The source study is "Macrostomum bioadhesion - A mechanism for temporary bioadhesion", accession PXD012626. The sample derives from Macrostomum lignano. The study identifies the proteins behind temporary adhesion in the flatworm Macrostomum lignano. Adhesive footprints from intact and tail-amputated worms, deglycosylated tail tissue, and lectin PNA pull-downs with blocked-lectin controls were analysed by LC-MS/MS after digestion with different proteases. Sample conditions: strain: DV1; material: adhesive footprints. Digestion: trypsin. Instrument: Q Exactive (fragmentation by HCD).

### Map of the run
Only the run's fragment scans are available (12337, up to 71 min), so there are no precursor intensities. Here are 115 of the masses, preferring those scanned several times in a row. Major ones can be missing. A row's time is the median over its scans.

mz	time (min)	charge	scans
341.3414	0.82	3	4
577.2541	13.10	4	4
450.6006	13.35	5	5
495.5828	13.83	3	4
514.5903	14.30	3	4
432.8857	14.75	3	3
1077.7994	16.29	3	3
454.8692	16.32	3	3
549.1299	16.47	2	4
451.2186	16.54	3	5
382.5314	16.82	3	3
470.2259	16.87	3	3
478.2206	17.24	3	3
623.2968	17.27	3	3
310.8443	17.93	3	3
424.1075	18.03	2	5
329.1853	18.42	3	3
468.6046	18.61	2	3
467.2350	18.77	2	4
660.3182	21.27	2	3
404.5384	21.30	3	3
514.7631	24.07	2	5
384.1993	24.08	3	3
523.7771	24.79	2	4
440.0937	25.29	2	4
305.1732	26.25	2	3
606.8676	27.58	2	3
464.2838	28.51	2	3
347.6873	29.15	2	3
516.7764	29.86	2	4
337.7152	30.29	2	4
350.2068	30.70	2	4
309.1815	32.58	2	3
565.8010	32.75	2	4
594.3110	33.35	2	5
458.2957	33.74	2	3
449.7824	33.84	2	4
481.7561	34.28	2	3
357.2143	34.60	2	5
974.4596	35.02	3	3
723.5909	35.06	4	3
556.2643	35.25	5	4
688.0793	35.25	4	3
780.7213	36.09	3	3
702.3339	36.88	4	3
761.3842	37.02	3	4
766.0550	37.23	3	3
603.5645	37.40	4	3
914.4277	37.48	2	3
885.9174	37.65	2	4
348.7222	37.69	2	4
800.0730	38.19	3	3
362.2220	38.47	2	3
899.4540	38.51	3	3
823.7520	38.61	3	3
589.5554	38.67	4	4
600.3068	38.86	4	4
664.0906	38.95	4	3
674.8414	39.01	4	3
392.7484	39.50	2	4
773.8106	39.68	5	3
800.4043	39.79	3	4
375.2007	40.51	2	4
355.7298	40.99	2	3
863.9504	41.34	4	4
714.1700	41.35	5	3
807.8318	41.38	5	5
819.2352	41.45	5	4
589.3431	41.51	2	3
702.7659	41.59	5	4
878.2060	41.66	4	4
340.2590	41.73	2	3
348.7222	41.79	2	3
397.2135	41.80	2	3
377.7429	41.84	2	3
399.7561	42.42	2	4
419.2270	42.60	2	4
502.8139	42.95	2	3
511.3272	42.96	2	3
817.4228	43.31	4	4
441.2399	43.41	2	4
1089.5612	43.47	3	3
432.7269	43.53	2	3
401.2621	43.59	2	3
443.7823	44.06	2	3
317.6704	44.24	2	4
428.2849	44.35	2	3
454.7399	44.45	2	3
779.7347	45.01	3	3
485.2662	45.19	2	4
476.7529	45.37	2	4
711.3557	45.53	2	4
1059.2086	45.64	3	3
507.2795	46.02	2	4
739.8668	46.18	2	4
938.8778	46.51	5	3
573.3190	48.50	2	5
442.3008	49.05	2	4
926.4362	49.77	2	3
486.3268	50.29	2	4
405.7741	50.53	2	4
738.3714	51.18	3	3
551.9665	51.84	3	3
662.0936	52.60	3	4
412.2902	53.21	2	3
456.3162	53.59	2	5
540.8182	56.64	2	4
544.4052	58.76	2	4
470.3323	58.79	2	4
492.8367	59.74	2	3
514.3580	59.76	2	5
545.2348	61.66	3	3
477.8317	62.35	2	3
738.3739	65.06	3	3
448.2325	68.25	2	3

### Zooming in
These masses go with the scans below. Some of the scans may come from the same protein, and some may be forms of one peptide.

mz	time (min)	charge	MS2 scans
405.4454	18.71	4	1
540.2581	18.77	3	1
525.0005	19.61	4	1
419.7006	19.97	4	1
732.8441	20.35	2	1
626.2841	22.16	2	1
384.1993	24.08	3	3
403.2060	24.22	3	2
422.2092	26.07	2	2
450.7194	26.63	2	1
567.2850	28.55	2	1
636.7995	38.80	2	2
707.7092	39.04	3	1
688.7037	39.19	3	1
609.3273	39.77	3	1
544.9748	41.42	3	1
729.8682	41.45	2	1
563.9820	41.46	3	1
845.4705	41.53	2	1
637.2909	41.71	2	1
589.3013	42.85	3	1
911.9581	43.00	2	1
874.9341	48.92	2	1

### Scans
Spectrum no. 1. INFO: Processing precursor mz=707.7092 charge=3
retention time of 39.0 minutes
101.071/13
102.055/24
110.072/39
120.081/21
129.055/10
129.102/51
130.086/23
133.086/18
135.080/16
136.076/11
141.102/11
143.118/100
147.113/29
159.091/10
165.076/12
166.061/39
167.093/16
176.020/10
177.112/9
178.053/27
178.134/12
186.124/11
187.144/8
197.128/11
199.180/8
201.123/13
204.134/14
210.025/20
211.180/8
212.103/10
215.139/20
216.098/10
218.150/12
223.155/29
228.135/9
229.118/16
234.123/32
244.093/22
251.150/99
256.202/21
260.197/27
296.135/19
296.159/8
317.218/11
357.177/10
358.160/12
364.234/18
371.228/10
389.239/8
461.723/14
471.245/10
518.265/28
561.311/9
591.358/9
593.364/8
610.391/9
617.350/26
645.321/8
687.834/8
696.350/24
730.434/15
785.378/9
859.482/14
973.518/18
Candidates: {"LHLNK(+57.02)EQDLNEIVEELK": "30%", "LHLNKE(+57.02)QDLNEIVEELK": "20%", "LHLNKEQD(+57.02)LNEIVEELK": "20%"}
Too few site-determining ions to place the modification firmly.
Source protein: Vitellogenin domain-containing protein (A0A1I8JCU4), if the peptide is right
Matched peaks (best match):
101.071 immonium Q
102.055 immonium E
110.072 immonium H
129.102 y(1)-H2O+
130.086 y(1)-NH3+
147.113 y(1)+
223.155 a(2)+
251.150 b(2)+
260.197 y(2)+
357.177 QDL internal
358.160 VEE internal
364.234 b(3)+
371.228 y(3)-H2O+
389.239 y(3)+
471.245 EIVE internal
518.265 b(8)++
617.350 y(5)+
687.834 b(11)-NH3++
696.350 b(11)++
730.434 y(6)+
859.482 y(7)+
973.518 y(8)+

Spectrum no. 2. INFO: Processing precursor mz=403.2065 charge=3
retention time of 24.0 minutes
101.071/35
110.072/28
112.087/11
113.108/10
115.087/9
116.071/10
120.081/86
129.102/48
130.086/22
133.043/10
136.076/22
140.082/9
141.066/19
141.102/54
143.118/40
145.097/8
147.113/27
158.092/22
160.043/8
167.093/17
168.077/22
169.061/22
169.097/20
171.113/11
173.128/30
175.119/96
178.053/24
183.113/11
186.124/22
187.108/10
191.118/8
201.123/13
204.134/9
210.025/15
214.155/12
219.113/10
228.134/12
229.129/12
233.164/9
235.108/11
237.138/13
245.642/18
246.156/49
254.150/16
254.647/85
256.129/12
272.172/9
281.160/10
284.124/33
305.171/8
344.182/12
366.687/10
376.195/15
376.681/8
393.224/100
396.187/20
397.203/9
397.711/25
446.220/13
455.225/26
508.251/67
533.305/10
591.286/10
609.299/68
Candidates: {"QGLDK(+57.02)TDFAR": "90%"}
Source protein: Vitellogenin domain-containing protein (A0A1I8JCU4)
Matched peaks:
101.071 a(1)+
112.087 immonium R-NH3
120.081 immonium F
143.118 GL-CO internal
158.092 a(2)+
168.077 b(2)-H2O+
169.061 b(2)-NH3+
171.113 GL internal
175.119 y(1)+
191.118 FA-CO internal
219.113 FA internal
229.129 y(2)-NH3+
246.156 y(2)+
281.160 b(3)-H2O+
376.195 y(3)-NH3+
393.224 y(3)+
396.187 b(4)-H2O+
397.203 precursor-H2O+++
397.711 y(6)++
446.220 y(7)-H2O++
455.225 y(7)++
508.251 y(4)+
591.286 y(5)-H2O+
609.299 y(5)+

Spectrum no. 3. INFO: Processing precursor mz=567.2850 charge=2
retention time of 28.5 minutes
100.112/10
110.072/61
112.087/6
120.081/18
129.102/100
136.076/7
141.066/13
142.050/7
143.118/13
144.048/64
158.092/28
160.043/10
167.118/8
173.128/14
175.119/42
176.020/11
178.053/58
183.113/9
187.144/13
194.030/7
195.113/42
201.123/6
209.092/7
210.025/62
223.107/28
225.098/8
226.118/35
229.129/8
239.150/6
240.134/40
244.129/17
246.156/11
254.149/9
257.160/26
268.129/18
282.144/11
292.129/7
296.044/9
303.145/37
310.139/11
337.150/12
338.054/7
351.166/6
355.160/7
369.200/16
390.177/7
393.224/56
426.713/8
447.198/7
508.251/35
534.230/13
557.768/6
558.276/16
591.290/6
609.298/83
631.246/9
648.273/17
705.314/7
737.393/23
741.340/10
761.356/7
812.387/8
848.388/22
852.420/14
Relative to scan 2, this peptide measures about 74.04 Da lighter. Shared peaks include scan 2's y(1)+, y(2)+, y(3)+, y(4)+ and y(5)+.
Candidates: {"(-17.03)-QGLDKTDFAR": "99%"}
Source protein: Vitellogenin domain-containing protein (A0A1I8JCU4)
Matched peaks:
112.087 immonium R-NH3
120.081 immonium F
141.066 a(2)+
158.092 y(1)-NH3+
175.119 y(1)+
229.129 y(2)-NH3+
246.156 y(2)+
254.149 a(3)+
282.144 b(3)+
369.200 y(6)++
393.224 y(3)+
426.713 y(7)++
508.251 y(4)+
558.276 precursor-H2O++
591.290 y(5)-H2O+
609.298 y(5)+
737.393 y(6)+
741.340 b(7)+
852.420 y(7)+

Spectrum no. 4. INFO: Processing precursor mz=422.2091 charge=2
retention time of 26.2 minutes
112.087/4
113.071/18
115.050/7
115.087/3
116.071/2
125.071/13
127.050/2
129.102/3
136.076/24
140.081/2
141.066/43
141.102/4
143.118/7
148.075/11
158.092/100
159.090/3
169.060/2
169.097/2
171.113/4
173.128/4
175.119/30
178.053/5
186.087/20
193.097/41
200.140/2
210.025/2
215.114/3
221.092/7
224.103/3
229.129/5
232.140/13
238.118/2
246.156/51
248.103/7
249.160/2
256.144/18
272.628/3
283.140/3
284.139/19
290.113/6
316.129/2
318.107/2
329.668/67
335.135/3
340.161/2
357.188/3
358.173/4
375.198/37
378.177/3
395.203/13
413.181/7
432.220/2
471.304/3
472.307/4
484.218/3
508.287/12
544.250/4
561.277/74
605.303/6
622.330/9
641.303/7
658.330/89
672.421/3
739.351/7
Candidates: {"NAPWEAR": "98%"}
Source protein: Vitellogenin domain-containing protein (A0A1I8JCU4)
Matched peaks:
112.087 immonium R-NH3
141.102 AP-CO internal
158.092 a(2)+
159.090 immonium W
169.060 b(2)-NH3+
169.097 AP internal
175.119 y(1)+
186.087 b(2)+
229.129 y(2)-NH3+
246.156 y(2)+
256.144 PW-CO internal
272.628 y(4)-NH3++
283.140 b(3)+
284.139 PW internal
316.129 WE internal
329.668 y(5)++
357.188 y(3)-H2O+
358.173 y(3)-NH3+
375.198 y(3)+
413.181 PWE internal
484.218 APWE internal
544.250 y(4)-NH3+
561.277 y(4)+
641.303 y(5)-NH3+
658.330 y(5)+

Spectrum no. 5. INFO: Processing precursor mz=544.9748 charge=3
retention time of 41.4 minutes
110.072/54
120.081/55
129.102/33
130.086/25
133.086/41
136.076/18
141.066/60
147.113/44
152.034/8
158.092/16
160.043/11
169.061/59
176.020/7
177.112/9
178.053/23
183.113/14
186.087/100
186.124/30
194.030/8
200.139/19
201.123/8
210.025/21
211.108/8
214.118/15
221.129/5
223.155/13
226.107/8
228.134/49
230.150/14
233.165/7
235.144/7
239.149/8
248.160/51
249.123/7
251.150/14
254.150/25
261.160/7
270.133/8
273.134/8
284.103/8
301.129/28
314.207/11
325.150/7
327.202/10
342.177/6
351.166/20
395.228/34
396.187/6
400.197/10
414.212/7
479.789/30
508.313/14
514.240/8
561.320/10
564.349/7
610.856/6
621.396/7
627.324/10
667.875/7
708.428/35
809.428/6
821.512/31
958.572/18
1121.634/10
Candidates: {"ANLNVYHISIIFTK": "99%"}
Source protein: Vitellogenin domain-containing protein (A0A1I8JCU4)
Matched peaks:
110.072 immonium H
120.081 immonium F
129.102 y(1)-H2O+
130.086 y(1)-NH3+
136.076 immonium Y
147.113 y(1)+
158.092 a(2)+
169.061 b(2)-NH3+
183.113 IS-H2O internal
186.087 b(2)+
186.124 NV-CO internal
200.139 NL-CO internal
201.123 IS internal
214.118 NV internal
221.129 FT-CO internal
223.155 HI-CO internal
228.134 NL internal
230.150 y(2)-H2O+
233.165 IF-CO internal
248.160 y(2)+
249.123 FT internal
251.150 HI internal
261.160 IF internal
273.134 YH-CO internal
301.129 YH internal
314.207 ISI internal
327.202 LNV internal
342.177 NLN internal
395.228 y(3)+
396.187 b(4)-NH3+
400.197 VYH internal
414.212 YHI internal
479.789 y(8)++
508.313 y(4)+
514.240 NVYH internal
561.320 y(9)++
610.856 y(10)++
621.396 y(5)+
667.875 y(11)++
708.428 y(6)+
821.512 y(7)+
958.572 y(8)+
1121.634 y(9)+

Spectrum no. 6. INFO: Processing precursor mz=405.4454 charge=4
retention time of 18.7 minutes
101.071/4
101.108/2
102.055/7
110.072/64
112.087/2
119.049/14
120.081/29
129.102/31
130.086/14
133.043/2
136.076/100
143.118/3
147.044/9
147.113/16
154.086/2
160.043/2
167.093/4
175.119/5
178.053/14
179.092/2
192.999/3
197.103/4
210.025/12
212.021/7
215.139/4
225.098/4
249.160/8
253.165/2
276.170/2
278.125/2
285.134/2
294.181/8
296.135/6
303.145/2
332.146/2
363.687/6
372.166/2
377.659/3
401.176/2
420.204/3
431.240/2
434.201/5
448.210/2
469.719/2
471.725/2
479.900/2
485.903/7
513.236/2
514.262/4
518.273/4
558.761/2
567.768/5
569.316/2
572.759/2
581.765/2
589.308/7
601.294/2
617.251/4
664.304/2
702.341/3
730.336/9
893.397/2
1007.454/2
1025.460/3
Candidates: {"YIREDSEHASHFK": "99%"}
Source protein: Vitellogenin domain-containing protein (A0A1I8JCU4)
Matched peaks:
101.108 immonium K
102.055 immonium E
110.072 immonium H
112.087 immonium R-NH3
120.081 immonium F
129.102 y(1)-H2O+
130.086 y(1)-NH3+
136.076 immonium Y
147.113 y(1)+
197.103 SH-CO internal
225.098 SH internal
249.160 a(2)+
276.170 y(2)-H2O+
278.125 HAS-H2O internal
285.134 HF internal
294.181 y(2)+
296.135 HAS internal
363.687 y(6)++
372.166 SHF internal
401.176 RED internal
431.240 y(3)+
448.210 y(11)+++
471.725 y(8)++
485.903 y(12)+++
514.262 IRED internal
518.273 y(4)+
589.308 y(5)+
893.397 b(7)+

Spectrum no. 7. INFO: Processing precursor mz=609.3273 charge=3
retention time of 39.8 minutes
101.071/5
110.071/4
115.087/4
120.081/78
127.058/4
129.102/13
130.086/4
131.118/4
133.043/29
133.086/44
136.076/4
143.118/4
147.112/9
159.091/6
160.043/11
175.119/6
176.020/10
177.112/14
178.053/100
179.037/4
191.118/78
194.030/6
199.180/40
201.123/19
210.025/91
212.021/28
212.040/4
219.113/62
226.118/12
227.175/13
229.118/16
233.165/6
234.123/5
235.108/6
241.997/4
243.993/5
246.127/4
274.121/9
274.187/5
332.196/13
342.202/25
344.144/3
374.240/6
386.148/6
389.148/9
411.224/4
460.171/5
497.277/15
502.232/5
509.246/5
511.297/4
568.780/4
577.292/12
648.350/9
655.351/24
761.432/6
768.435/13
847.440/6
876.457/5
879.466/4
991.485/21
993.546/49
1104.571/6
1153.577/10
Candidates: {"AFILDIC(+57.02)PQIGSHGAVK": "99%"}
Source protein: Vitellogenin domain-containing protein (A0A1I8JCU4)
Matched peaks:
101.071 immonium Q
110.071 immonium H
120.081 immonium F
129.102 y(1)-H2O+
130.086 y(1)-NH3+
133.043 immonium C(cam)
147.112 y(1)+
191.118 a(2)+
219.113 b(2)+
332.196 b(3)+
342.202 ILD internal
374.240 y(4)+
386.148 C(+57.02)PQ internal
389.148 DIC(+57.02) internal
497.277 y(10)++
502.232 LDIC(+57.02) internal
511.297 y(5)+
568.780 y(11)-NH3++
577.292 y(11)++
655.351 y(7)+
768.435 y(8)+
879.466 y(9)-NH3+
993.546 y(10)+
1153.577 y(11)+

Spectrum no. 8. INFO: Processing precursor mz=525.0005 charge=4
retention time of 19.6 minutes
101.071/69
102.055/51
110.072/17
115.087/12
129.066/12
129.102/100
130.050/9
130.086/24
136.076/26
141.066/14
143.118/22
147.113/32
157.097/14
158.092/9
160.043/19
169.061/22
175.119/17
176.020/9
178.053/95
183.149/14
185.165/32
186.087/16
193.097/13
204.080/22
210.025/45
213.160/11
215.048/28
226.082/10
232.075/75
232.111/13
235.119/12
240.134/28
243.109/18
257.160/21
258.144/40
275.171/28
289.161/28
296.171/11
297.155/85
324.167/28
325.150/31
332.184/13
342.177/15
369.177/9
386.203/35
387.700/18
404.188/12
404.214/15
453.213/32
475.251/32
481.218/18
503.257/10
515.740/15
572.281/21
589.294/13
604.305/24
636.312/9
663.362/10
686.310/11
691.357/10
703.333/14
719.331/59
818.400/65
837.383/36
Candidates: {"QGGVEPYMH(+57.02)PIQNNAEQK": "30%"}
Source protein: Vitellogenin domain-containing protein (A0A1I8JCU4), if the peptide is right
Matched peaks:
101.071 a(1)+
102.055 immonium E
110.072 immonium H
129.102 y(1)-H2O+
130.086 y(1)-NH3+
136.076 immonium Y
147.113 y(1)+
158.092 a(2)+
169.061 b(2)-NH3+
186.087 b(2)+
226.082 b(3)-NH3+
243.109 b(3)+
257.160 y(2)-H2O+
258.144 y(2)-NH3+
275.171 y(2)+
324.167 b(4)-H2O+
325.150 b(4)-NH3+
342.177 b(4)+
386.203 y(3)-H2O+
404.214 y(3)+
453.213 b(5)-H2O+
475.251 y(4)+
589.294 y(5)+
686.310 y(6)-NH3+
703.333 y(6)+

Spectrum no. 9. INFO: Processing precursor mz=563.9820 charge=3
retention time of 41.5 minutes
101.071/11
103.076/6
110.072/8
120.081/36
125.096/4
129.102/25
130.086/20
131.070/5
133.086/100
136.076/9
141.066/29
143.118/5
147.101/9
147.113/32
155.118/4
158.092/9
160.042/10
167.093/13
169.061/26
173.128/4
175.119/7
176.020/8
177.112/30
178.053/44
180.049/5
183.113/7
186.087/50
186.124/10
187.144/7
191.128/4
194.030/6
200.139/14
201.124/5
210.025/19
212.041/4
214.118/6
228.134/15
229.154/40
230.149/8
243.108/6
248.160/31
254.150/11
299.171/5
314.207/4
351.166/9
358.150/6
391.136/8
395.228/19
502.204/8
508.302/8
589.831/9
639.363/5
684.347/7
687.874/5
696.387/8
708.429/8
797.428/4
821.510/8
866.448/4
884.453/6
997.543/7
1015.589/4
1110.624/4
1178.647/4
Against scan 5, this peptide measures about 57.02 Da heavier. Shared peaks include scan 5's b(2)+, y(1)+, y(2)+, y(3)+, y(6)+ and y(7)+. Moved by the same mass, divided by the ion's charge: that scan's y(8)+ to 1015.589, y(8)++ to 508.302, y(9)+ to 1178.647, y(9)++ to 589.831, y(10)++ to 639.363.
Candidates: {"ANLNVYH(+57.02)ISIIFTK": "90%"}
Source protein: Vitellogenin domain-containing protein (A0A1I8JCU4)
Matched peaks:
110.072 immonium H
120.081 immonium F
129.102 y(1)-H2O+
130.086 y(1)-NH3+
136.076 immonium Y
147.113 y(1)+
158.092 a(2)+
169.061 b(2)-NH3+
186.087 b(2)+
230.149 y(2)-H2O+
248.160 y(2)+
299.171 b(3)+
314.207 ISI internal
395.228 y(3)+
508.302 y(8)++
589.831 y(9)++
639.363 y(10)++
687.874 y(11)-NH3++
696.387 y(11)++
708.429 y(6)+
821.510 y(7)+
1015.589 y(8)+
1178.647 y(9)+

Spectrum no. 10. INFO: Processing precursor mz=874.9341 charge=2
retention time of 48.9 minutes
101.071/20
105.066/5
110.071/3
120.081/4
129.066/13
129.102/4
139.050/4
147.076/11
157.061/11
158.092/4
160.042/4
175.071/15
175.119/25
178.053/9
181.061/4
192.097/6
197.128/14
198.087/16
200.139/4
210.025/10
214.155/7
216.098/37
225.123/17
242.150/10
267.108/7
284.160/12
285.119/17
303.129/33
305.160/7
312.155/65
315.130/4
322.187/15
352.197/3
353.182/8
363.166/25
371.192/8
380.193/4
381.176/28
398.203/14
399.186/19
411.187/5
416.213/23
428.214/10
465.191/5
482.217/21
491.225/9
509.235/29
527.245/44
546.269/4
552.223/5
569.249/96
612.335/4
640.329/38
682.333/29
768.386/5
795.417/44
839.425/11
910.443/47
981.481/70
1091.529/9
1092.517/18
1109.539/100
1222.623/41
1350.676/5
Candidates: {"(-17.03)-QISSQIQADLISC(+57.02)FR": "99%"}
Source protein: Vitellogenin domain-containing protein (A0A1I8JCU4)
Matched peaks:
101.071 immonium Q
120.081 immonium F
147.076 SS-CO internal
157.061 SS-H2O internal
158.092 y(1)-NH3+
175.071 SS internal
175.119 y(1)+
197.128 a(2)+
198.087 SQ-H2O internal
214.155 QI-CO internal
216.098 SQ internal
225.123 b(2)+
242.150 QI internal
284.160 a(3)+
285.119 SSQ-H2O internal
303.129 SSQ internal
305.160 y(2)-NH3+
312.155 b(3)+
315.130 QAD internal
322.187 y(2)+
371.192 a(4)+
381.176 b(4)-H2O+
399.186 b(4)+
416.213 ISSQ internal
428.214 IQAD internal
465.191 y(3)-NH3+
482.217 y(3)+
509.235 b(5)-H2O+
527.245 b(5)+
546.269 y(9)-H2O++
552.223 y(4)-NH3+
569.249 y(4)+
612.335 a(6)+
640.329 b(6)+
682.333 y(5)+
768.386 b(7)+
795.417 y(6)+
839.425 b(8)+
910.443 y(7)+
981.481 y(8)+
1091.529 y(9)-H2O+
1092.517 y(9)-NH3+
1109.539 y(9)+
1222.623 y(10)+
1350.676 y(11)+

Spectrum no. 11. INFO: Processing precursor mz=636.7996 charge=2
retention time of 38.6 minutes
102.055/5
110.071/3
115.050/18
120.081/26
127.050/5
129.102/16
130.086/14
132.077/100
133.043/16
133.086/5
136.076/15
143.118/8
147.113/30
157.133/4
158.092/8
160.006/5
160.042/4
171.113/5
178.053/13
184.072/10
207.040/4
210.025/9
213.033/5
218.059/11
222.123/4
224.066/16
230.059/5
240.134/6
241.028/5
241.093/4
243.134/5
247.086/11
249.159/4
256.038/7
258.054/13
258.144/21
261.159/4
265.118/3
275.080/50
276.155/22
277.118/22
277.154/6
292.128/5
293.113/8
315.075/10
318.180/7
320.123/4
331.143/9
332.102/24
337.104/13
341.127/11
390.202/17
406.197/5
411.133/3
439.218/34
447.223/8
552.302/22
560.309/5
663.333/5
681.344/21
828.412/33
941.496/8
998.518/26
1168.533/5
Candidates: {"NC(+57.02)GLFELYEK": "99%"}
Source protein: Vitellogenin domain-containing protein (A0A1I8JCU4)
Matched peaks:
102.055 immonium E
120.081 immonium F
129.102 y(1)-H2O+
130.086 y(1)-NH3+
133.043 immonium C(cam)
136.076 immonium Y
143.118 GL-CO internal
147.113 y(1)+
171.113 GL internal
218.059 C(+57.02)G internal
243.134 EL internal
247.086 a(2)+
249.159 LY-CO internal
258.054 b(2)-NH3+
258.144 y(2)-H2O+
261.159 LF internal
265.118 YE-CO internal
275.080 b(2)+
276.155 y(2)+
277.118 FE internal
277.154 LY internal
293.113 YE internal
315.075 b(3)-NH3+
318.180 GLF internal
331.143 C(+57.02)GL internal
332.102 b(3)+
390.202 LFE internal
406.197 y(6)-NH3++
439.218 y(3)+
447.223 GLFE internal
552.302 y(4)+
663.333 y(5)-H2O+
681.344 y(5)+
828.412 y(6)+
941.496 y(7)+
998.518 y(8)+

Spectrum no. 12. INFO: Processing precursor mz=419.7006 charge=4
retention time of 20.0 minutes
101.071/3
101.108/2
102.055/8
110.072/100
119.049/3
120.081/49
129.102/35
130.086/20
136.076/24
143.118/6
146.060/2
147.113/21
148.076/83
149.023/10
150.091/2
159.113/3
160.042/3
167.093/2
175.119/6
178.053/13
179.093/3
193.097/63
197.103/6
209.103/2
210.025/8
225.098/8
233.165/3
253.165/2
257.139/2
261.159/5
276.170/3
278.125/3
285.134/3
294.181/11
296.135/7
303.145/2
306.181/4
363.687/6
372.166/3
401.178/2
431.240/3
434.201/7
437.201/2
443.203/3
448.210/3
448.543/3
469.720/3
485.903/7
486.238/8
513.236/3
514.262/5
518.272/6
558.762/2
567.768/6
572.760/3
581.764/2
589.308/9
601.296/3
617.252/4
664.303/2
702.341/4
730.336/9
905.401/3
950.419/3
Candidates: unidentified

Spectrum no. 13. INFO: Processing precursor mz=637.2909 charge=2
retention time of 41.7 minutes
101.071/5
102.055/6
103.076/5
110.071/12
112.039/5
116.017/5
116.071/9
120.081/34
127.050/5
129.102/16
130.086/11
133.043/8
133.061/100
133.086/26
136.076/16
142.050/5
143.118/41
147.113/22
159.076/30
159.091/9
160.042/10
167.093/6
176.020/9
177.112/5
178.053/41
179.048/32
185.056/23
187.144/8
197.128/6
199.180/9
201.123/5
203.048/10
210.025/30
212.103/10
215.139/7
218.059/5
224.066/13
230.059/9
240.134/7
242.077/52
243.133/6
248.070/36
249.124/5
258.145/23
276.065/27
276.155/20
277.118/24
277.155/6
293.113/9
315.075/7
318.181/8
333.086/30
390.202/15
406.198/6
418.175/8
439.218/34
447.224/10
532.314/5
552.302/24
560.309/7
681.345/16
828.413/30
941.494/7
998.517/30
Relative to scan 11, the neutral mass is about 0.98 Da heavier. The peaks in common include scan 11's y(1)+, y(2)+, y(3)+, y(4)+, y(5)+, y(6)+, y(7)+ and y(8)+. Shifted by that mass: scan 11's b(2)+ to 276.065, b(3)+ to 333.086.
Candidates: {"N(+0.98)C(+57.02)GLFELYEK": "99%"}
Source protein: Vitellogenin domain-containing protein (A0A1I8JCU4)
Matched peaks:
102.055 immonium E
120.081 immonium F
129.102 y(1)-H2O+
130.086 y(1)-NH3+
133.043 immonium C(cam)
136.076 immonium Y
147.113 y(1)+
248.070 a(2)+
258.145 y(2)-H2O+
276.065 b(2)+
276.155 y(2)+
315.075 b(3)-H2O+
318.181 GLF internal
333.086 b(3)+
390.202 LFE internal
406.198 y(6)-NH3++
439.218 y(3)+
447.224 GLFE internal
552.302 y(4)+
681.345 y(5)+
828.413 y(6)+
941.494 y(7)+
998.517 y(8)+

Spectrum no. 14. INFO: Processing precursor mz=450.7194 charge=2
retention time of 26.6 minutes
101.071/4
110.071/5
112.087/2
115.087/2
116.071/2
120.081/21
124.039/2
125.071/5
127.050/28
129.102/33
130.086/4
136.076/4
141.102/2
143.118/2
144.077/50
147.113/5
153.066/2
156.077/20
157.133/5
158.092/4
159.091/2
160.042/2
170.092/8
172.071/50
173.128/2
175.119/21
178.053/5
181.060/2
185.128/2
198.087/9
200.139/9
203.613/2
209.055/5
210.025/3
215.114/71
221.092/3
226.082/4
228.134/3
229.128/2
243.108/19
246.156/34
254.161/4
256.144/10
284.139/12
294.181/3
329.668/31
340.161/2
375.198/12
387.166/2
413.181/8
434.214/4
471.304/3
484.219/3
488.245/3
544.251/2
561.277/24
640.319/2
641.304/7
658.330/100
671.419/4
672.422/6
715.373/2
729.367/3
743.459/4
Relative to scan 4, this peptide measures about 57.02 Da heavier. The peaks in common include that scan's y(1)+, y(2)+, y(3)+, y(4)+, y(5)+ and y(5)++. Shifted by that mass: that scan's b(2)+ to 243.108, b(3)+ to 340.161.
Candidates: {"(+57.02)-NAPWEAR": "90%"}
Source protein: Vitellogenin domain-containing protein (A0A1I8JCU4)
Matched peaks:
112.087 immonium R-NH3
144.077 a(1)+
158.092 y(1)-NH3+
159.091 immonium W
172.071 b(1)+
175.119 y(1)+
215.114 a(2)+
226.082 b(2)-NH3+
229.128 y(2)-NH3+
243.108 b(2)+
246.156 y(2)+
256.144 PW-CO internal
284.139 PW internal
329.668 y(5)++
340.161 b(3)+
375.198 y(3)+
387.166 WEA internal
413.181 PWE internal
484.219 APWE internal
544.251 y(4)-NH3+
561.277 y(4)+
640.319 y(5)-H2O+
641.304 y(5)-NH3+
658.330 y(5)+
729.367 y(6)+

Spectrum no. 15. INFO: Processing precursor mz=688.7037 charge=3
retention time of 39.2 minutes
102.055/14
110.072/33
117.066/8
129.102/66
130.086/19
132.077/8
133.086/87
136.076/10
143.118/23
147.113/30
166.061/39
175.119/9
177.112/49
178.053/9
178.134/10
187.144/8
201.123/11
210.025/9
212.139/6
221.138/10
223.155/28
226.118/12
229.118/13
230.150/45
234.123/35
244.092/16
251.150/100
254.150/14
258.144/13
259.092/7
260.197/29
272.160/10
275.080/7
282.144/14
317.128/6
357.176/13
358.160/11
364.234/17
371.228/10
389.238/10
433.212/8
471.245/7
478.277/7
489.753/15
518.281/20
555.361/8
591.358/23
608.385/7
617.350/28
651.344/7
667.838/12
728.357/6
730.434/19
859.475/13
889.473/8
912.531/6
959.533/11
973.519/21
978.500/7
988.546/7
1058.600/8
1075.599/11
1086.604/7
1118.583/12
Candidates: {"LHLNKEQDLNEIVEELK": "99%"}
Source protein: Vitellogenin domain-containing protein (A0A1I8JCU4)
Matched peaks:
102.055 immonium E
110.072 immonium H
129.102 y(1)-H2O+
130.086 y(1)-NH3+
147.113 y(1)+
223.155 a(2)+
251.150 b(2)+
260.197 y(2)+
357.176 QDL internal
358.160 VEE internal
364.234 b(3)+
371.228 y(3)-H2O+
389.238 y(3)+
471.245 EIVE internal
478.277 b(4)+
489.753 b(8)++
518.281 y(4)+
617.350 y(5)+
667.838 b(11)++
730.434 y(6)+
859.475 y(7)+
973.519 y(8)+
978.500 b(8)+
1086.604 y(9)+

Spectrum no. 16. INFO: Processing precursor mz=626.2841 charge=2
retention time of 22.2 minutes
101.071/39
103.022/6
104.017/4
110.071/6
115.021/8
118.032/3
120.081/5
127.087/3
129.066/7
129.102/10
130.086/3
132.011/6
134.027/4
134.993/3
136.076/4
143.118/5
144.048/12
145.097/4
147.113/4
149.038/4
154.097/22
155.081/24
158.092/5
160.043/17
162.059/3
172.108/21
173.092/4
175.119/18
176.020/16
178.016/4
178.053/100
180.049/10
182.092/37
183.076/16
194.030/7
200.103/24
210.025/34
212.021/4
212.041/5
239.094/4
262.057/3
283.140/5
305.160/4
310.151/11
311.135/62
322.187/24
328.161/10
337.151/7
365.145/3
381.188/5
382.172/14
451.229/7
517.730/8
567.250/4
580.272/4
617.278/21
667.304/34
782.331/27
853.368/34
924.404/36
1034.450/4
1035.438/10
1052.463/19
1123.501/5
Candidates: {"QAQAADSEEFR": "99%"}
Source protein: Vitellogenin domain-containing protein (A0A1I8JCU4)
Matched peaks:
101.071 a(1)+
120.081 immonium F
158.092 y(1)-NH3+
172.108 a(2)+
175.119 y(1)+
182.092 b(2)-H2O+
183.076 b(2)-NH3+
200.103 b(2)+
305.160 y(2)-NH3+
310.151 b(3)-H2O+
311.135 b(3)-NH3+
322.187 y(2)+
328.161 b(3)+
381.188 b(4)-H2O+
382.172 b(4)-NH3+
451.229 y(3)+
517.730 y(9)-H2O++
567.250 b(6)-H2O+
580.272 y(4)+
617.278 precursor-H2O++
667.304 y(5)+
782.331 y(6)+
853.368 y(7)+
924.404 y(8)+
1034.450 y(9)-H2O+
1035.438 y(9)-NH3+
1052.463 y(9)+
1123.501 y(10)+

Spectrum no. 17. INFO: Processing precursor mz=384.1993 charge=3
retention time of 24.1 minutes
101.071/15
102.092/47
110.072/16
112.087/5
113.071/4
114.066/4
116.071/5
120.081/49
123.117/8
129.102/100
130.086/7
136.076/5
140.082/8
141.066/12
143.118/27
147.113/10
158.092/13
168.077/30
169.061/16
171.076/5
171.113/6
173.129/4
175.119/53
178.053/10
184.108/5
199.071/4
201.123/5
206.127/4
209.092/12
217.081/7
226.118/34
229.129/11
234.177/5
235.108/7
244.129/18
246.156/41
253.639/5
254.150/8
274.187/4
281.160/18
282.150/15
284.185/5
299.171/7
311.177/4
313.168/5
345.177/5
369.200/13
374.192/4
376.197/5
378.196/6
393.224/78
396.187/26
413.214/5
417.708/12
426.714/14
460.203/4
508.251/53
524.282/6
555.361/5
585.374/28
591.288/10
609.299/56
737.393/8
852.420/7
Compared with scan 2, this peptide measures about 57.02 Da lighter. Shared peaks include scan 2's y(1)+, y(2)+, y(3)+, y(4)+ and y(5)+. Moved by the same mass, divided by the ion's charge: that scan's y(6)++ to 369.200, y(7)++ to 426.714.
Candidates: {"QGLDKTDFAR": "99%"}
Source protein: Vitellogenin domain-containing protein (A0A1I8JCU4)
Matched peaks:
101.071 a(1)+
112.087 immonium R-NH3
120.081 immonium F
143.118 GL-CO internal
158.092 a(2)+
168.077 b(2)-H2O+
169.061 b(2)-NH3+
171.113 GL internal
175.119 y(1)+
199.071 TD-H2O internal
217.081 TD internal
229.129 y(2)-NH3+
244.129 DK internal
246.156 y(2)+
281.160 b(3)-H2O+
299.171 b(3)+
313.168 b(6)-H2O++
345.177 DKT internal
369.200 y(6)++
376.197 y(3)-NH3+
378.196 precursor-H2O+++
393.224 y(3)+
396.187 b(4)-H2O+
417.708 y(7)-H2O++
426.714 y(7)++
460.203 DKTD internal
508.251 y(4)+
524.282 b(5)-H2O+
591.288 y(5)-H2O+
609.299 y(5)+
737.393 y(6)+
852.420 y(7)+

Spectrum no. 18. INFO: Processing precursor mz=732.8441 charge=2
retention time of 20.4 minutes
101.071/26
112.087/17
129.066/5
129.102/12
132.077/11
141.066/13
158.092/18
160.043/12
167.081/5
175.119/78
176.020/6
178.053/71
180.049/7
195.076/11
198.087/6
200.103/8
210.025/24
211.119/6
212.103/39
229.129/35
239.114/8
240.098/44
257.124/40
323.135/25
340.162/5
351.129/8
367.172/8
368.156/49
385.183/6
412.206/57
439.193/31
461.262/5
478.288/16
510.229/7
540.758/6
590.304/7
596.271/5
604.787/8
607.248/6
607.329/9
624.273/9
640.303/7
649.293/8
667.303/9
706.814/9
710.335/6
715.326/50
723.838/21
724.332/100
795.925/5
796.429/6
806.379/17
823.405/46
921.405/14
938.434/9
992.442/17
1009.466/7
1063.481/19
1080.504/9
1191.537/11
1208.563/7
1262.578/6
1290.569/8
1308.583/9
Candidates: {"(+57.02)-QAQAADSEEFRR": "70%"}
Source protein: Vitellogenin domain-containing protein (A0A1I8JCU4), if the peptide is right
Matched peaks:
101.071 immonium Q
112.087 immonium R-NH3
158.092 a(1)+
175.119 y(1)+
200.103 AQ internal
229.129 a(2)+
239.114 b(2)-H2O+
240.098 b(2)-NH3+
257.124 b(2)+
367.172 b(3)-H2O+
368.156 b(3)-NH3+
385.183 b(3)+
412.206 y(6)++
439.193 b(4)-NH3+
461.262 y(3)-NH3+
478.288 y(3)+
510.229 b(5)-NH3+
540.758 y(9)++
590.304 y(4)-NH3+
596.271 y(10)-NH3++
604.787 y(10)++
607.329 y(4)+
624.273 b(6)-H2O+
640.303 y(11)++
723.838 precursor-H2O++
724.332 precursor-NH3++
806.379 y(6)-NH3+
823.405 y(6)+
921.405 y(7)-NH3+
938.434 y(7)+
992.442 y(8)-NH3+
1009.466 y(8)+
1063.481 y(9)-NH3+
1080.504 y(9)+
1191.537 y(10)-NH3+
1208.563 y(10)+
1262.578 y(11)-NH3+
1290.569 b(11)+

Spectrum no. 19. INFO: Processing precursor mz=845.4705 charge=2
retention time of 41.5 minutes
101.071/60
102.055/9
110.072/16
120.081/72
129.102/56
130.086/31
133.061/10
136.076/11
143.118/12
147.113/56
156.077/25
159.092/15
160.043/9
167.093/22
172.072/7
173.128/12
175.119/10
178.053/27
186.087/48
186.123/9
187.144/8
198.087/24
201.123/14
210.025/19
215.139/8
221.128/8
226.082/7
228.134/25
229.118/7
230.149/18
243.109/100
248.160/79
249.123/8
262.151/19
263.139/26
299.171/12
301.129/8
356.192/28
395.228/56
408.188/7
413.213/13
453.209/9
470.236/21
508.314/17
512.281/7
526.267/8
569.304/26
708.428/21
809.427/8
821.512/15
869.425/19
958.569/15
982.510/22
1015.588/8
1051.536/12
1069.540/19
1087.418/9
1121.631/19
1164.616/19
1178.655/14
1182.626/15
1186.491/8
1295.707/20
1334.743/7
The same neutral mass as scan 9, in a different charge state and at about the same time. A modification may sit on another residue here, which would move the fragments between the two sites. Shared peaks include that scan's y(1)+, y(2)+, y(3)+, y(6)+ and y(7)+.
Candidates: {"(+57.02)-ANLNVYHISIIFTK": "55%"}
Source protein: Vitellogenin domain-containing protein (A0A1I8JCU4), if the peptide is right
Matched peaks:
101.071 a(1)+
110.072 immonium H
120.081 immonium F
129.102 y(1)-H2O+
130.086 y(1)-NH3+
136.076 immonium Y
147.113 y(1)+
173.128 IS-CO internal
201.123 IS internal
221.128 FT-CO internal
226.082 b(2)-NH3+
228.134 NL internal
230.149 y(2)-H2O+
243.109 b(2)+
248.160 y(2)+
249.123 FT internal
263.139 VY internal
301.129 YH internal
356.192 b(3)+
395.228 y(3)+
453.209 b(4)-NH3+
470.236 b(4)+
508.314 y(4)+
526.267 b(9)-H2O++
569.304 b(5)+
708.428 y(6)+
821.512 y(7)+
869.425 b(7)+
958.569 y(8)+
982.510 b(8)+
1051.536 b(9)-H2O+
1069.540 b(9)+
1121.631 y(9)+
1164.616 b(10)-H2O+
1182.626 b(10)+
1295.707 b(11)+
1334.743 y(11)+

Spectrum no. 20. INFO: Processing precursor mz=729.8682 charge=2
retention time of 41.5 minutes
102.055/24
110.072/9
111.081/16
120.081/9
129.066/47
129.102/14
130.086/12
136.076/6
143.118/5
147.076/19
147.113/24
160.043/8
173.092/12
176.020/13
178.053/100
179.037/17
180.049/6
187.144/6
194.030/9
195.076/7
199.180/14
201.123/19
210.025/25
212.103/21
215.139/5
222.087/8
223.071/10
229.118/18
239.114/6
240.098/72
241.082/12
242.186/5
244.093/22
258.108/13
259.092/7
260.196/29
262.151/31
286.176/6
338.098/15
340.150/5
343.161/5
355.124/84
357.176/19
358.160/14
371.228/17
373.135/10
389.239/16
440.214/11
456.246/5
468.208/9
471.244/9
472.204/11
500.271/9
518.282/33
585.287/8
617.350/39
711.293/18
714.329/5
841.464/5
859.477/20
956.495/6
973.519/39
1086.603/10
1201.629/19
Relative to scan 15, the neutral mass is about 605.37 Da lighter. Recurring here: that scan's y(1)+, y(2)+, y(3)+, y(4)+, y(5)+, y(7)+, y(8)+ and y(9)+. Moved by the same mass: that scan's b(8)+ to 373.135 (b(3)+ here).
Candidates: {"EQDLNEIVEELK": "99%"}
Source protein: Vitellogenin domain-containing protein (A0A1I8JCU4)
Matched peaks:
102.055 a(1)+
129.102 y(1)-H2O+
130.086 y(1)-NH3+
147.113 y(1)+
201.123 DL-CO internal
229.118 DL internal
240.098 b(2)-H2O+
241.082 b(2)-NH3+
242.186 y(2)-H2O+
244.093 QD internal
258.108 b(2)+
259.092 EE internal
260.196 y(2)+
340.150 VEE-H2O internal
343.161 DLN internal
355.124 b(3)-H2O+
357.176 QDL internal
358.160 VEE internal
371.228 y(3)-H2O+
373.135 b(3)+
389.239 y(3)+
456.246 NEIV internal
468.208 b(4)-H2O+
471.244 EIVE internal
472.204 DLNE internal
500.271 y(4)-H2O+
518.282 y(4)+
617.350 y(5)+
711.293 b(6)-H2O+
841.464 y(7)-H2O+
859.477 y(7)+
956.495 y(8)-NH3+
973.519 y(8)+
1086.603 y(9)+
1201.629 y(10)+

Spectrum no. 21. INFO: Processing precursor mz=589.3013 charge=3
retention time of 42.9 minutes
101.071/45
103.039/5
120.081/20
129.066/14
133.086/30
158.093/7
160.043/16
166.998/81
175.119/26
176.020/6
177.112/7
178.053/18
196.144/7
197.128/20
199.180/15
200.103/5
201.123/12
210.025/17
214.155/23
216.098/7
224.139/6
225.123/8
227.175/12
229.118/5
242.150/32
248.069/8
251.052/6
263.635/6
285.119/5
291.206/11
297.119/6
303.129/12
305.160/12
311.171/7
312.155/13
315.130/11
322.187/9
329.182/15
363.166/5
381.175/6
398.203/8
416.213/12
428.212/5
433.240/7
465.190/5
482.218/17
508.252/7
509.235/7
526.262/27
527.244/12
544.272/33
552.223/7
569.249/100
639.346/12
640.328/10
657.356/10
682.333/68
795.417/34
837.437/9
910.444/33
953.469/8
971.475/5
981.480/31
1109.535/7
Against scan 10, the neutral mass is about 17.03 Da heavier. The peaks in common include that scan's y(2)+, y(3)+, y(4)+, y(5)+, y(6)+, y(7)+, y(8)+ and y(9)+. Moved by the same mass: scan 10's b(2)+ to 242.150, b(3)+ to 329.182, b(4)+ to 416.213, b(5)+ to 544.272, b(6)+ to 657.356.
Candidates: {"QISSQIQADLISC(+57.02)FR": "99%"}
Source protein: Vitellogenin domain-containing protein (A0A1I8JCU4)
Matched peaks:
101.071 a(1)+
120.081 immonium F
158.093 y(1)-NH3+
175.119 y(1)+
199.180 LI-CO internal
200.103 QA internal
201.123 IS internal
214.155 a(2)+
216.098 SQ internal
224.139 b(2)-H2O+
225.123 b(2)-NH3+
227.175 LI internal
229.118 DL internal
242.150 b(2)+
248.069 SC(+57.02) internal
285.119 SSQ-H2O internal
303.129 SSQ internal
305.160 y(2)-NH3+
311.171 b(3)-H2O+
312.155 b(3)-NH3+
315.130 QAD internal
322.187 y(2)+
329.182 b(3)+
398.203 b(4)-H2O+
416.213 b(4)+
428.212 IQAD internal
465.190 y(3)-NH3+
482.218 y(3)+
526.262 b(5)-H2O+
527.244 b(5)-NH3+
544.272 b(5)+
552.223 y(4)-NH3+
569.249 y(4)+
639.346 b(6)-H2O+
640.328 b(6)-NH3+
657.356 b(6)+
682.333 y(5)+
795.417 y(6)+
910.444 y(7)+
953.469 b(9)-H2O+
971.475 b(9)+
981.480 y(8)+
1109.535 y(9)+

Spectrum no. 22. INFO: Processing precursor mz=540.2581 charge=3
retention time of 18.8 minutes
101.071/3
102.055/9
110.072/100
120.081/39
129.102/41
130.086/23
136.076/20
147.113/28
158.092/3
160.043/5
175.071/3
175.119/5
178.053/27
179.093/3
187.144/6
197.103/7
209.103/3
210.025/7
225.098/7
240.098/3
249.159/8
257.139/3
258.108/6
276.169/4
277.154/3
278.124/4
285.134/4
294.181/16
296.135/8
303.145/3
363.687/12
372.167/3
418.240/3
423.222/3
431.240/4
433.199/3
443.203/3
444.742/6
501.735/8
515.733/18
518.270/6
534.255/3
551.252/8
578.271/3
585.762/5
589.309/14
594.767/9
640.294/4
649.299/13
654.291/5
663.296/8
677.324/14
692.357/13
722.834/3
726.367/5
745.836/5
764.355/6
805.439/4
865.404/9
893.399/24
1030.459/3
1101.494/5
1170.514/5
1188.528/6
The same neutral mass as scan 6, in a different charge state and at about the same time. Shared peaks include scan 6's b(7)+, y(1)+, y(2)+, y(3)+, y(4)+, y(5)+ and y(6)++.
Candidates: {"YIREDSEHASHFK": "99%"}
Source protein: Vitellogenin domain-containing protein (A0A1I8JCU4)
Matched peaks:
102.055 immonium E
110.072 immonium H
120.081 immonium F
129.102 y(1)-H2O+
130.086 y(1)-NH3+
136.076 immonium Y
147.113 y(1)+
197.103 SH-CO internal
209.103 HA internal
225.098 SH internal
249.159 a(2)+
257.139 HF-CO internal
276.169 y(2)-H2O+
277.154 b(2)+
278.124 HAS-H2O internal
285.134 HF internal
294.181 y(2)+
296.135 HAS internal
363.687 y(6)++
372.167 SHF internal
431.240 y(3)+
443.203 ASHF internal
515.733 b(8)++
518.270 y(4)+
534.255 precursor-H2O+++
551.252 b(9)++
585.762 b(10)-H2O++
589.309 y(5)+
594.767 b(10)++
654.291 b(11)-H2O++
663.296 b(11)++
677.324 b(5)+
726.367 y(6)+
764.355 b(6)+
865.404 a(7)+
893.399 b(7)+
1030.459 b(8)+
1101.494 b(9)+
1170.514 b(10)-H2O+
1188.528 b(10)+

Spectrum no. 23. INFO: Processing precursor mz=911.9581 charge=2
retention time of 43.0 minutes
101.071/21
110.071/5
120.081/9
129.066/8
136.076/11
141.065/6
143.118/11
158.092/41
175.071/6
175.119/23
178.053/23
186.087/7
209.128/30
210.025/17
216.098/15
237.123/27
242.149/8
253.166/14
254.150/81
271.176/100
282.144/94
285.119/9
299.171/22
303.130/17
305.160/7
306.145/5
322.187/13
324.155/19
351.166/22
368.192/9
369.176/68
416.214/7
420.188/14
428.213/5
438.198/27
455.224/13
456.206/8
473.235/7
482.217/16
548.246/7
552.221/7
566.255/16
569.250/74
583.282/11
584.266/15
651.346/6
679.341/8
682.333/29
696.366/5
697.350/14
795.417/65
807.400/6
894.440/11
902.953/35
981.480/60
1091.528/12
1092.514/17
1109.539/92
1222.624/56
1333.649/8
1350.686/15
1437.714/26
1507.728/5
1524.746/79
Candidates: {"(+57.02)-QISSQIQADLISC(+57.02)FR": "35%"}
Source protein: Vitellogenin domain-containing protein (A0A1I8JCU4), if the peptide is right
Matched peaks:
101.071 immonium Q
120.081 immonium F
158.092 a(1)+
175.071 SS internal
175.119 y(1)+
186.087 b(1)+
216.098 SQ internal
242.149 QI internal
271.176 a(2)+
282.144 b(2)-NH3+
285.119 SSQ-H2O internal
299.171 b(2)+
303.130 SSQ internal
305.160 y(2)-NH3+
322.187 y(2)+
368.192 b(3)-H2O+
369.176 b(3)-NH3+
416.214 ISSQ internal
428.213 IQAD internal
455.224 b(4)-H2O+
456.206 b(4)-NH3+
473.235 b(4)+
482.217 y(3)+
552.221 y(4)-NH3+
569.250 y(4)+
583.282 b(5)-H2O+
584.266 b(5)-NH3+
682.333 y(5)+
696.366 b(6)-H2O+
697.350 b(6)-NH3+
795.417 y(6)+
902.953 precursor-H2O++
981.480 y(8)+
1091.528 y(9)-H2O+
1092.514 y(9)-NH3+
1109.539 y(9)+
1222.624 y(10)+
1333.649 y(11)-NH3+
1350.686 y(11)+
1437.714 y(12)+
1507.728 y(13)-NH3+
1524.746 y(13)+

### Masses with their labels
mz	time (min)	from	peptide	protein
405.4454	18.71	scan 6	YIREDSEHASHFK	Vitellogenin domain-containing protein (A0A1I8JCU4)
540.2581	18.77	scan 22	YIREDSEHASHFK	Vitellogenin domain-containing protein (A0A1I8JCU4)
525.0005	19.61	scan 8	QGGVEPYMH(+57.02)PIQNNAEQK (only a guess)	Vitellogenin domain-containing protein (A0A1I8JCU4), if the peptide is right
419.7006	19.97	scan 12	unknown	-
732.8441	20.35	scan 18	(+57.02)-QAQAADSEEFRR (uncertain)	Vitellogenin domain-containing protein (A0A1I8JCU4), if the peptide is right
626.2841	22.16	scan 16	QAQAADSEEFR	Vitellogenin domain-containing protein (A0A1I8JCU4)
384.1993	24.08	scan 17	QGLDKTDFAR	Vitellogenin domain-containing protein (A0A1I8JCU4)
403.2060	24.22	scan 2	QGLDK(+57.02)TDFAR	Vitellogenin domain-containing protein (A0A1I8JCU4)
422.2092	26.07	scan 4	NAPWEAR	Vitellogenin domain-containing protein (A0A1I8JCU4)
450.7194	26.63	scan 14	(+57.02)-NAPWEAR	Vitellogenin domain-containing protein (A0A1I8JCU4)
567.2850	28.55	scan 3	(-17.03)-QGLDKTDFAR	Vitellogenin domain-containing protein (A0A1I8JCU4)
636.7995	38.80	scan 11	NC(+57.02)GLFELYEK	Vitellogenin domain-containing protein (A0A1I8JCU4)
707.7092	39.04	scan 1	LHLNK(+57.02)EQDLNEIVEELK (only a guess)	Vitellogenin domain-containing protein (A0A1I8JCU4), if the peptide is right
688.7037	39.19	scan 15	LHLNKEQDLNEIVEELK	Vitellogenin domain-containing protein (A0A1I8JCU4)
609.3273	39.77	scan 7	AFILDIC(+57.02)PQIGSHGAVK	Vitellogenin domain-containing protein (A0A1I8JCU4)
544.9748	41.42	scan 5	ANLNVYHISIIFTK	Vitellogenin domain-containing protein (A0A1I8JCU4)
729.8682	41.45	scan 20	EQDLNEIVEELK	Vitellogenin domain-containing protein (A0A1I8JCU4)
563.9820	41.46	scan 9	ANLNVYH(+57.02)ISIIFTK	Vitellogenin domain-containing protein (A0A1I8JCU4)
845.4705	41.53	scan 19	(+57.02)-ANLNVYHISIIFTK (uncertain)	Vitellogenin domain-containing protein (A0A1I8JCU4), if the peptide is right
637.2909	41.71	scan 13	N(+0.98)C(+57.02)GLFELYEK	Vitellogenin domain-containing protein (A0A1I8JCU4)
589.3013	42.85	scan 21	QISSQIQADLISC(+57.02)FR	Vitellogenin domain-containing protein (A0A1I8JCU4)
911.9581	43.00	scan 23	(+57.02)-QISSQIQADLISC(+57.02)FR (only a guess)	Vitellogenin domain-containing protein (A0A1I8JCU4), if the peptide is right
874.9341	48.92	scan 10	(-17.03)-QISSQIQADLISC(+57.02)FR	Vitellogenin domain-containing protein (A0A1I8JCU4)

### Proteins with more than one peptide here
- Scans 2, 3, 4, 5, 6, 7, 9, 10, 11, 13, 14, 15, 16, 17, 20, 21 and 22: 10 peptides of Vitellogenin domain-containing protein (A0A1I8JCU4). These scans cover residues 381-397, 407-423, 445-458, 535-552, 561-570, 579-588 and 637-664 of its 2081 residues. Scans 1, 8, 18, 19 and 23 may belong here too.